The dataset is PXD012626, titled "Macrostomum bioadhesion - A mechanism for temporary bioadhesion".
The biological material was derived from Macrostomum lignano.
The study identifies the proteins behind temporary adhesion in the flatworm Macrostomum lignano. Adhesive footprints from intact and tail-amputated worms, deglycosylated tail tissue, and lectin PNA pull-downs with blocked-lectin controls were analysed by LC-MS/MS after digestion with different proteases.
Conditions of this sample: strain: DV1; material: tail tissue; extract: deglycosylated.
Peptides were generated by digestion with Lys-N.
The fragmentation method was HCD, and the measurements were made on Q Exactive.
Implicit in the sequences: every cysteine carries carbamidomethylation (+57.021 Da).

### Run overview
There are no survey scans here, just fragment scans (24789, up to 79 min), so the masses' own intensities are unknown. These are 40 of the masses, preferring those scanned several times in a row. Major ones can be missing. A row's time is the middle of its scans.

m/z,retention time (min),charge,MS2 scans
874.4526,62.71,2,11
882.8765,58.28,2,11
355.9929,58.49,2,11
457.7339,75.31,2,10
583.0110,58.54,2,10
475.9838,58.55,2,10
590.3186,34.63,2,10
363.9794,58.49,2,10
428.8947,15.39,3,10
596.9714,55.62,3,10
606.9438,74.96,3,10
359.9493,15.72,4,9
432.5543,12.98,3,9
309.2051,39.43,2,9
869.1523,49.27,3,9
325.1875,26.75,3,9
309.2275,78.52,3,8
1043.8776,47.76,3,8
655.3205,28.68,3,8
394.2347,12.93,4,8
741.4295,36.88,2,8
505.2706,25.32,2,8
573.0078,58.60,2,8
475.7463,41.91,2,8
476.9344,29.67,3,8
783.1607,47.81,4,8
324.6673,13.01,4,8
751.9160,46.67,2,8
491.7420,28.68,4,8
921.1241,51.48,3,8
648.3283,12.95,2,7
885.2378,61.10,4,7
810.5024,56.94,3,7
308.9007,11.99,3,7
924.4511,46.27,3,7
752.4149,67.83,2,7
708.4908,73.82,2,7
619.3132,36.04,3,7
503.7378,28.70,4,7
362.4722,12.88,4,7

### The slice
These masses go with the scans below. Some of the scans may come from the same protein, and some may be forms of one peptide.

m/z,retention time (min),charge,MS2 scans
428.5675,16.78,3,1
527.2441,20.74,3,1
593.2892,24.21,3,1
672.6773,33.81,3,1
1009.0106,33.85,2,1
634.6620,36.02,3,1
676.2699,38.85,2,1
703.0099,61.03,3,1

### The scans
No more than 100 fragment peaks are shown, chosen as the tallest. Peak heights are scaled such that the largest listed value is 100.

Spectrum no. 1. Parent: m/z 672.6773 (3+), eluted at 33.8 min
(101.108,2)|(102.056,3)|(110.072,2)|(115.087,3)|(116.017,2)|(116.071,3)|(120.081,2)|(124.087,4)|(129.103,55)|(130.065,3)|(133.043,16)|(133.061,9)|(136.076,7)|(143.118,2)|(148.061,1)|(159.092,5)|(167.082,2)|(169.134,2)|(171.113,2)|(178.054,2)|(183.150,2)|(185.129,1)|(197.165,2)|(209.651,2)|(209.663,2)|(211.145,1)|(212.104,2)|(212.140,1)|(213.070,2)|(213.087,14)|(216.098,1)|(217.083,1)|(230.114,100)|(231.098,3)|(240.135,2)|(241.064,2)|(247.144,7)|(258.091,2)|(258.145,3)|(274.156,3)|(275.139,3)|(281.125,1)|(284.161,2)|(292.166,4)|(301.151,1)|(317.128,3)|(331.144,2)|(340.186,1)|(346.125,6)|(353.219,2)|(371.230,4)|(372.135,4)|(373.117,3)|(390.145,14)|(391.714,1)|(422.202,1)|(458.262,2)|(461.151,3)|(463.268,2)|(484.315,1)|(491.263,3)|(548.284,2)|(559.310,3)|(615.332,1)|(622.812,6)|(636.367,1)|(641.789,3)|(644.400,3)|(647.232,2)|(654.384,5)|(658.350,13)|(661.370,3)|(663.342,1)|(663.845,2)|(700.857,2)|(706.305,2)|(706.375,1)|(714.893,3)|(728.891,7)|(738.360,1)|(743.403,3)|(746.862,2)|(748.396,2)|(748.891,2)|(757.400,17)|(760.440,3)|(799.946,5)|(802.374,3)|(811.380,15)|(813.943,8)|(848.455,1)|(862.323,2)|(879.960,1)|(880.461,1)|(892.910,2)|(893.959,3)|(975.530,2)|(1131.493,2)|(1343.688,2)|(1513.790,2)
Peak labels: 101.108 = a1, 133.043 = immonium C(cam), 133.061 = y1, 143.118 = int(IG-28), 171.113 = int(IG), 185.129 = int(LA), 212.104 = y2-18, 212.140 = b2-18, 213.087 = y2-17, 230.114 = y2, 258.091 = int(CP), 317.128 = int(CGV), 331.144 = int(GIC), 372.135 = y3-18, 373.117 = y3-17, 390.145 = y3, 622.812 = b13^2+, 663.342 = b14-18^2+, 663.845 = b14-18^2+ M+1, 728.891 = b15^2+, 748.396 = b16-18^2+, 748.891 = b16-17^2+, 757.400 = b16^2+, 813.943 = b17^2+, 893.959 = b18^2+, 1343.688 = b14, 1513.790 = b16
Top candidate: KTTGNAGGRLACGVIGICPN (0.90)
From: superoxide dismutase (BOX15_Mlig025319g3, A0A267G7C7)

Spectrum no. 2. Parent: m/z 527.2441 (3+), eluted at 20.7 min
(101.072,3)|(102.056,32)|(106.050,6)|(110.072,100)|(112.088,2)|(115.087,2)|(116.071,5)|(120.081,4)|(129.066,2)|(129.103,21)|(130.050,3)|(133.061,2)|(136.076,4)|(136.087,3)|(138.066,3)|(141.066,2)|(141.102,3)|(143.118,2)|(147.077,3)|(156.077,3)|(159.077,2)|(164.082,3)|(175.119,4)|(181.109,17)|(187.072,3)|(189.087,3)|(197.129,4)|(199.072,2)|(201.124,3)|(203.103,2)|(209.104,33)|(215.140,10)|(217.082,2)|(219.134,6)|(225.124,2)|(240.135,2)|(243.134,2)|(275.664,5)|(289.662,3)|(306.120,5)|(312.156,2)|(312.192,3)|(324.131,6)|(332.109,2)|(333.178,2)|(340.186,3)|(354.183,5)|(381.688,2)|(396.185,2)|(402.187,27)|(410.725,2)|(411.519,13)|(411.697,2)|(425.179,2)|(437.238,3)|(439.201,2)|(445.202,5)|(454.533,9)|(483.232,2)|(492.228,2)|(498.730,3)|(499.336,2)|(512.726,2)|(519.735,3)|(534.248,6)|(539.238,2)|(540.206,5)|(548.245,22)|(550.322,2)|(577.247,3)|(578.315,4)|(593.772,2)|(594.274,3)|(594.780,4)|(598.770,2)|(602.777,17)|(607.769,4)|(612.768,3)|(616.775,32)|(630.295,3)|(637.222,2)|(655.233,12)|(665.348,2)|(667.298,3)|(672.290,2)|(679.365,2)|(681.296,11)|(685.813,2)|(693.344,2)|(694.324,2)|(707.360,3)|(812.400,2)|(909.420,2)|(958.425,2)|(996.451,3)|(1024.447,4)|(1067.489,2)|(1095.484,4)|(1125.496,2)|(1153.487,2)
Peak labels: 102.056 = immonium E, 106.050 = y1, 110.072 = immonium H, 112.088 = immonium R-17, 159.077 = int(AD-28), 181.109 = a2, 187.072 = int(AD), 189.087 = int(DT-28), 199.072 = int(DT-18), 201.124 = y2-18, 209.104 = b2, 215.140 = int(EL-28), 217.082 = int(DT), 219.134 = y2, 225.124 = int(EL-18), 243.134 = int(EL), 306.120 = b3-18, 324.131 = b3, 332.109 = int(DTD), 425.179 = b4, 519.735 = b10^2+, 539.238 = b11-18^2+, 540.206 = b5, 548.245 = b11^2+, 607.769 = b12-18^2+, 616.775 = b12^2+, 637.222 = b6-18, 655.233 = b6, 672.290 = b13-18^2+, 681.296 = b13^2+, 812.400 = y8, 1067.489 = a11, 1095.484 = b11
Top candidate: HADTDDLGRGGHELS (0.99)
From: superoxide dismutase (BOX15_Mlig025319g3, A0A267G7C7)

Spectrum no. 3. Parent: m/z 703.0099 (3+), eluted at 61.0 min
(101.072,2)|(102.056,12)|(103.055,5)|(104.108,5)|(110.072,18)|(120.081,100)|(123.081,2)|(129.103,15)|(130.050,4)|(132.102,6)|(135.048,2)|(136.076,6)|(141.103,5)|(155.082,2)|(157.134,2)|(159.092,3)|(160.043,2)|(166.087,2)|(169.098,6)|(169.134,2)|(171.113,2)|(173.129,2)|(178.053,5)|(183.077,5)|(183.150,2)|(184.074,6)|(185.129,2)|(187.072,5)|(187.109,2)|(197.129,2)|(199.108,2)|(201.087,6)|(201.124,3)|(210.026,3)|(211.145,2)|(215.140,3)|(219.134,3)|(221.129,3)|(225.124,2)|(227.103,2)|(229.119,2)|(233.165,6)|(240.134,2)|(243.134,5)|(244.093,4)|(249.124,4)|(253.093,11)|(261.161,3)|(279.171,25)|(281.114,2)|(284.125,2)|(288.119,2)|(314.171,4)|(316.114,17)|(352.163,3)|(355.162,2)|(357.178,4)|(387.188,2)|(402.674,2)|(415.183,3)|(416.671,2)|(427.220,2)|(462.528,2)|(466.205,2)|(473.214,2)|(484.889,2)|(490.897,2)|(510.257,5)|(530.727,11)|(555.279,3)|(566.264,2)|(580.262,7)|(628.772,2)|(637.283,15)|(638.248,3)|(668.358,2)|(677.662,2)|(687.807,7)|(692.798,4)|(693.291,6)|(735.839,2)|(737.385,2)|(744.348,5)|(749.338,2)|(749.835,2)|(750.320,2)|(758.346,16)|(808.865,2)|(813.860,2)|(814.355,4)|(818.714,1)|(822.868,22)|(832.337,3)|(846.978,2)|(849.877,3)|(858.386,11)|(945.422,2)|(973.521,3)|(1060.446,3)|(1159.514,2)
Peak labels: 102.056 = immonium E, 110.072 = immonium H, 120.081 = immonium F, 132.102 = y1, 157.134 = int(AL-28), 183.077 = int(EA-18), 185.129 = int(AL), 201.087 = int(EA), 201.124 = int(LD-28), 215.140 = int(EI-28), 225.124 = int(EI-18), 229.119 = int(LD), 243.134 = int(EI), 244.093 = int(NE), 253.093 = b2, 261.161 = y2-18, 279.171 = y2, 314.171 = int(IEA), 352.163 = b3, 357.178 = int(NEI), 416.671 = b8^2+, 466.205 = b4, 473.214 = b9^2+, 530.727 = b10^2+, 580.262 = b11^2+, 628.772 = b12-17^2+, 637.283 = b12^2+, 638.248 = b6, 692.798 = b13-18^2+, 693.291 = b13-17^2+, 749.338 = b14-18^2+, 749.835 = b14-17^2+, 758.346 = b14^2+, 813.860 = b15-18^2+, 814.355 = b15-17^2+, 822.868 = b15^2+, 832.337 = b8, 849.877 = b16-17^2+, 858.386 = b16^2+, 945.422 = b9, 1060.446 = b10, 1159.514 = b11
Top candidate: HDVNGDGHLDVNEIEALFL (0.99)
From: Calmodulin (A0A1I8FUU4)

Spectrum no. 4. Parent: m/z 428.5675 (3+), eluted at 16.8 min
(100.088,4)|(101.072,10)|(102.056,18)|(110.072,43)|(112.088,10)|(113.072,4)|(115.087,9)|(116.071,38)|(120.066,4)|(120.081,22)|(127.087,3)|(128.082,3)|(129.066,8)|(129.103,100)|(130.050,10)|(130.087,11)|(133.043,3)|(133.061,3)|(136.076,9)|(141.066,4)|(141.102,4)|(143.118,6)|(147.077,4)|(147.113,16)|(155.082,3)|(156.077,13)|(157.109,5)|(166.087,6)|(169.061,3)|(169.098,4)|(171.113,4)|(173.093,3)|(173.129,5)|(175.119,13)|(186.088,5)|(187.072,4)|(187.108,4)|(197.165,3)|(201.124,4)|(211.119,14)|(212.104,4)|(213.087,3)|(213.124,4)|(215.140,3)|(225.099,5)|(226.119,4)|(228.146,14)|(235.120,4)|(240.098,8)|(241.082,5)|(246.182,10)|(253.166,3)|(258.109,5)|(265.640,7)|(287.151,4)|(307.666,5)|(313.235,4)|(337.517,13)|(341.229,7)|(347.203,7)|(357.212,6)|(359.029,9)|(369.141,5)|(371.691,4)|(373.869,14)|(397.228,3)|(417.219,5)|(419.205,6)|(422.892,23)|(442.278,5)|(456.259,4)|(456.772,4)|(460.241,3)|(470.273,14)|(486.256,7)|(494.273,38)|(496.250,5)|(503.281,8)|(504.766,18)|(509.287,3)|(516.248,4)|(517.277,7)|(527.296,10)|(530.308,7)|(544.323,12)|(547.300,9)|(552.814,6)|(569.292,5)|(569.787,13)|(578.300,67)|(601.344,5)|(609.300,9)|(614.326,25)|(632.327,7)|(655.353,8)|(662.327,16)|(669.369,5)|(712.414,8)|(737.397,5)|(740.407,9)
Peak labels: 112.088 = immonium R-17, 120.081 = immonium F, 166.087 = y1, 265.640 = b4-17^2+, 419.205 = int(FRD), 422.892 = precursor-17^3+, 494.273 = y4, 496.250 = y8-17^2+, 504.766 = y8^2+, 547.300 = b4, 569.292 = y9-18^2+, 569.787 = y9-17^2+, 578.300 = y9^2+, 609.300 = y5, 737.397 = y6
Top candidate: KFRDKDTRAF (0.98)
From: Calbindin-32 (A0A1I8FAT3)

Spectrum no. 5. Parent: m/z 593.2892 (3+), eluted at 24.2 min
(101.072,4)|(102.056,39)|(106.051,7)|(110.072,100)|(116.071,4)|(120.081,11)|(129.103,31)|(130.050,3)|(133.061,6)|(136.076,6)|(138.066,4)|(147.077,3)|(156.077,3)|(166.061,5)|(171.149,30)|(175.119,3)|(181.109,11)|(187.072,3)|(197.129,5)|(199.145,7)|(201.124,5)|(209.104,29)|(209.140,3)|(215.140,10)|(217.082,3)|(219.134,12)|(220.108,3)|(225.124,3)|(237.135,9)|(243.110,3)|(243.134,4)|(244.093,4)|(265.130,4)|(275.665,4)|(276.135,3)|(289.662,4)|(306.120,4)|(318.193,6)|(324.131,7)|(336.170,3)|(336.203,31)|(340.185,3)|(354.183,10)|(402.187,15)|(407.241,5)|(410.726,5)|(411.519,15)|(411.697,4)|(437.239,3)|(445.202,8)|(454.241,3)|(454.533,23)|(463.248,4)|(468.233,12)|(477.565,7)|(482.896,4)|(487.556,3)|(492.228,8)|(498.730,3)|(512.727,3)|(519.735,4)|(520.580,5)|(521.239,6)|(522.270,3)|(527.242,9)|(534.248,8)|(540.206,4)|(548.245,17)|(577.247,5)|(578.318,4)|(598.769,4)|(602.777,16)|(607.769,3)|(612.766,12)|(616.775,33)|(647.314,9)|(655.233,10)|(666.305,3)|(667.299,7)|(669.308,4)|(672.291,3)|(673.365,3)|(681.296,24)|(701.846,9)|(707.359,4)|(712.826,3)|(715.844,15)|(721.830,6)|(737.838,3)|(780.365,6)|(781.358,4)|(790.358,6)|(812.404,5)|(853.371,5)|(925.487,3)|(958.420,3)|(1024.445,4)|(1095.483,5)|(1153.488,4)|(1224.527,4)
Against scan 2, this peptide measures about 198.14 Da heavier. The peaks in common include that scan's y1, y2 and y8. Moved by the same mass, divided by the ion's charge: scan 2's b2 to 407.241 (b4 here), b3 to 522.270 (b5 here), b6 to 853.371 (b8 here), b11^2+ to 647.314 (b13^2+ here), b12^2+ to 715.844 (b14^2+ here).
Peak labels: 102.056 = immonium E, 106.051 = y1, 110.072 = immonium H, 171.149 = a2, 199.145 = b2, 201.124 = y2-18, 219.134 = y2, 318.193 = b3-18, 324.131 = int(HAD), 336.203 = b3, 407.241 = b4, 454.241 = y9-18^2+, 463.248 = y9^2+, 522.270 = b5, 527.242 = y15^3+, 647.314 = b13^2+, 712.826 = y14-18^2+, 715.844 = b14^2+, 721.830 = y14^2+, 780.365 = b15^2+, 781.358 = y15-18^2+, 790.358 = y15^2+, 812.404 = y8, 853.371 = b8, 925.487 = y9
Top candidate: VVHADTDDLGRGGHELS (0.99)
From: superoxide dismutase (BOX15_Mlig025319g3, A0A267G7C7)

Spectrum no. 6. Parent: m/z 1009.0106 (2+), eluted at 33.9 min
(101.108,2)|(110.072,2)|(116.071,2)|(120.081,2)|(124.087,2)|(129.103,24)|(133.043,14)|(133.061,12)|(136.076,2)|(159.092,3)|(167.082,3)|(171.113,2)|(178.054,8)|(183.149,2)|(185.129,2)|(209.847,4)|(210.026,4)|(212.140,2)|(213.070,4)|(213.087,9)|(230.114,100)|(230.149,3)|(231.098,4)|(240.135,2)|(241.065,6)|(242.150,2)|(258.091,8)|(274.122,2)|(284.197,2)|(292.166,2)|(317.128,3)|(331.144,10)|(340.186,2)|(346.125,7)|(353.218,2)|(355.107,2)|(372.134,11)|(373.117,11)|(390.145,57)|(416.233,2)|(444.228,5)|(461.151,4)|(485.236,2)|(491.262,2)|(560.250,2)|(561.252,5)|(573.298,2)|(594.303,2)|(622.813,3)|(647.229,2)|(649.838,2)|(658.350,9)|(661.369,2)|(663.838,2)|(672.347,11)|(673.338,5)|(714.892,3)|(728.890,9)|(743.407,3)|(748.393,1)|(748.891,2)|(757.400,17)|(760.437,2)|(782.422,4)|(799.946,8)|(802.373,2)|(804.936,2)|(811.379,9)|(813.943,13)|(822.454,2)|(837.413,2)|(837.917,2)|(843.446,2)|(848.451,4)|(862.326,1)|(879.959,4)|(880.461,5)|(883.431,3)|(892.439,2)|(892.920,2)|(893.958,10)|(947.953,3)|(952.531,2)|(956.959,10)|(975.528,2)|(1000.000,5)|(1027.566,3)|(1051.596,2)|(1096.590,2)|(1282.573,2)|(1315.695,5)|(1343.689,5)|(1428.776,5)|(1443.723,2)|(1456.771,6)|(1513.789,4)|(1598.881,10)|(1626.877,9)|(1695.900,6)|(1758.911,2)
Peak labels: 101.108 = a1, 133.043 = immonium C(cam), 133.061 = y1, 171.113 = int(IG), 185.129 = int(LA), 212.140 = b2-18, 213.087 = y2-17, 230.114 = y2, 230.149 = b2, 258.091 = int(CP), 274.122 = int(IC), 284.197 = int(IGI), 317.128 = int(CGV), 331.144 = int(GIC), 372.134 = y3-18, 373.117 = y3-17, 390.145 = y3, 444.228 = int(IGIC), 485.236 = b5-17, 560.250 = y5, 561.252 = y5 M+1, 573.298 = b6, 594.303 = b12^2+, 622.813 = b13^2+, 663.838 = b14-17^2+, 672.347 = b14^2+, 673.338 = y6, 728.890 = b15^2+, 748.393 = b16-18^2+, 748.891 = b16-17^2+, 757.400 = b16^2+, 804.936 = b17-18^2+, 813.943 = b17^2+, 843.446 = b9, 893.958 = b18^2+, 1000.000 = precursor-17^2+, 1027.566 = b11, 1315.695 = a14, 1343.689 = b14, 1428.776 = a15, 1443.723 = y14, 1456.771 = b15, 1513.789 = b16, 1598.881 = a17, 1626.877 = b17
Top candidate: KTTGNAGGRLACGVIGICPN isolated at M+1 (0.99)
From: superoxide dismutase (BOX15_Mlig025319g3, A0A267G7C7)

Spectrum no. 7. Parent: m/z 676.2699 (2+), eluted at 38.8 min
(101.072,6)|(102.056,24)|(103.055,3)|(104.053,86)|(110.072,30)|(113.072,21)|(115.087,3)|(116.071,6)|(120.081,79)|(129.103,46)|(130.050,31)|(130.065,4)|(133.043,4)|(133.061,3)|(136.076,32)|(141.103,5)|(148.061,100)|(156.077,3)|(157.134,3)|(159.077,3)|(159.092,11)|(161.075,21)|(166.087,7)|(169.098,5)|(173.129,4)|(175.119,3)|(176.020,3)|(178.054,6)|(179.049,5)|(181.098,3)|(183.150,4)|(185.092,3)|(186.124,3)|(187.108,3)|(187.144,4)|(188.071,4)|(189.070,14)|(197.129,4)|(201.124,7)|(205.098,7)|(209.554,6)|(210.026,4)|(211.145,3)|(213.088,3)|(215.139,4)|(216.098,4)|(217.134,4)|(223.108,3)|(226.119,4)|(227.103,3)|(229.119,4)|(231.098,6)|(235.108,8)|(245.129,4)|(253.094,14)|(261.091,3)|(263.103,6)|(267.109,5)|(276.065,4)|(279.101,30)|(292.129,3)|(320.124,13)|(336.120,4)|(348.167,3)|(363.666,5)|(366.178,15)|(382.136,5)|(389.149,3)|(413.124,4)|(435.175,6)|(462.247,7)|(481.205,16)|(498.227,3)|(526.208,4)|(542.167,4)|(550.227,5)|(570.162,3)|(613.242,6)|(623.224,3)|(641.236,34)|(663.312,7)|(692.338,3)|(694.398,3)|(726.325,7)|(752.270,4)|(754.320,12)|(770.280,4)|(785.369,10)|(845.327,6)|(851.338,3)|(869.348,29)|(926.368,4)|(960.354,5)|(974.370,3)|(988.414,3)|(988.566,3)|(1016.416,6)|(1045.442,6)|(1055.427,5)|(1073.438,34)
Peak labels: 102.056 = immonium E, 104.053 = immonium M, 110.072 = immonium H, 120.081 = immonium F, 130.050 = y1-18, 133.043 = immonium C(cam), 148.061 = y1, 161.075 = int(GM-28), 189.070 = int(GM), 201.124 = a2, 205.098 = int(FG), 229.119 = b2, 235.108 = int(DF-28), 253.094 = int(HD), 261.091 = y2-18, 263.103 = int(DF), 267.109 = int(EH), 276.065 = int(DC), 279.101 = y2, 320.124 = int(DFG), 336.120 = y3, 348.167 = b3-18, 366.178 = b3, 382.136 = int(EHD), 389.149 = int(DCI), 413.124 = int(HDC), 435.175 = b7^2+, 481.205 = b4, 526.208 = int(HDCI), 542.167 = int(EHDC), 613.242 = a5, 623.224 = b5-18, 641.236 = b5, 726.325 = a6, 754.320 = b6, 851.338 = b7-18, 869.348 = b7, 988.414 = a8, 1016.416 = b8, 1045.442 = a9, 1055.427 = b9-18, 1073.438 = b9
Top candidate: VEHDCIDFGME (0.99)
From: Propionyl-CoA carboxylase beta chain, mitochondrial (BOX15_Mlig032628g2, A0A267E0L9)

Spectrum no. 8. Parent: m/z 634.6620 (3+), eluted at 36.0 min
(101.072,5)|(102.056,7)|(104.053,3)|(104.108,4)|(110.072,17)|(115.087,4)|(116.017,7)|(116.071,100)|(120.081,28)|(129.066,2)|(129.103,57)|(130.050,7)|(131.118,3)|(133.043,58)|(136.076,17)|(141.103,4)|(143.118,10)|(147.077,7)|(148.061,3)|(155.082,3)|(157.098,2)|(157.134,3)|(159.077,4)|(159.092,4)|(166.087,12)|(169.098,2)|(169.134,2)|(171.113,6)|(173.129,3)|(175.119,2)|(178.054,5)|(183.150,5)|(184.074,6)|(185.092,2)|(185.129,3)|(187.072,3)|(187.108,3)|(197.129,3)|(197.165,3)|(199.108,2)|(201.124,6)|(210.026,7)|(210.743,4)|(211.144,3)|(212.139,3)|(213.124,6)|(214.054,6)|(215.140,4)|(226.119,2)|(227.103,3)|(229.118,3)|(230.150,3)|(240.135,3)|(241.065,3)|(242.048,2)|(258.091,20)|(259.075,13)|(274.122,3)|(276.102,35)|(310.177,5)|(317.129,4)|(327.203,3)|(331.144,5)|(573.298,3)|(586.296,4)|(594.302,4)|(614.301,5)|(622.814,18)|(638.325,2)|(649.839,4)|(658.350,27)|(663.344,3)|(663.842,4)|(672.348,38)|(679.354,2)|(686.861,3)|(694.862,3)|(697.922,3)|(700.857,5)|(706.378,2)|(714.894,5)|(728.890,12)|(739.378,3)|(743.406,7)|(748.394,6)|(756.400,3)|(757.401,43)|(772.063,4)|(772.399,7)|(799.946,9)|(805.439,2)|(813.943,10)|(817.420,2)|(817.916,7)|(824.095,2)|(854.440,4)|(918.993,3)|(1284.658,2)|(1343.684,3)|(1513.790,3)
Relative to scan 1, this peptide measures about 114.05 Da lighter. Recurring here: scan 1's b13^2+, b14, b15^2+, b16, b16^2+ and b17^2+. Shifted by that mass: scan 1's y2 to 116.071 (y1 here), y3 to 276.102 (y2 here).
Peak labels: 101.072 = int(AG-28), 116.071 = y1, 129.066 = int(AG), 133.043 = immonium C(cam), 143.118 = int(IG-28), 157.098 = b3-18^2+, 157.134 = int(LA-28), 159.077 = int(TG), 171.113 = int(IG), 185.129 = int(LA), 212.139 = b2-18, 213.124 = b2-17, 230.150 = b2, 258.091 = y2-18, 274.122 = int(IC), 276.102 = y2, 317.129 = int(CGV), 327.203 = int(GVIG), 331.144 = int(GIC), 573.298 = b6, 594.302 = b12^2+, 614.301 = b13-17^2+, 622.814 = b13^2+, 663.344 = b14-18^2+, 663.842 = b14-18^2+ M+1, 672.348 = b14^2+, 700.857 = y14^2+, 728.890 = b15^2+, 748.394 = b16-18^2+, 757.401 = b16^2+, 813.943 = b17^2+, 1343.684 = b14, 1513.790 = b16
Top candidate: KTTGNAGGRLACGVIGICP (0.99)
From: superoxide dismutase (BOX15_Mlig025319g3, A0A267G7C7)

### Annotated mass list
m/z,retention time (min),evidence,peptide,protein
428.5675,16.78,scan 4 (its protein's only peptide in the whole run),KFRDKDTRAF,Calbindin-32 (A0A1I8FAT3) (rests on one peptide)
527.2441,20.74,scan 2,HADTDDLGRGGHELS,superoxide dismutase (A0A267G7C7)
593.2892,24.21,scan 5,VVHADTDDLGRGGHELS,superoxide dismutase (A0A267G7C7)
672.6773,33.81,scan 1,KTTGNAGGRLACGVIGICPN,superoxide dismutase (A0A267G7C7)
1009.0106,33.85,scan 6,KTTGNAGGRLACGVIGICPN isolated at M+1,superoxide dismutase (A0A267G7C7)
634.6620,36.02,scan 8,KTTGNAGGRLACGVIGICP,superoxide dismutase (A0A267G7C7)
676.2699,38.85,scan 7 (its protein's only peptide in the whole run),VEHDCIDFGME,"Propionyl-CoA carboxylase beta chain, mitochondrial (A0A267E0L9) (rests on one peptide)"
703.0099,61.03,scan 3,HDVNGDGHLDVNEIEALFL,Calmodulin (A0A1I8FUU4)

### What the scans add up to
- Scans 1, 2, 5, 6 and 8: 4 peptides of superoxide dismutase (BOX15_Mlig025319g3, A0A267G7C7). These scans cover residues 125-161 of its 161 residues.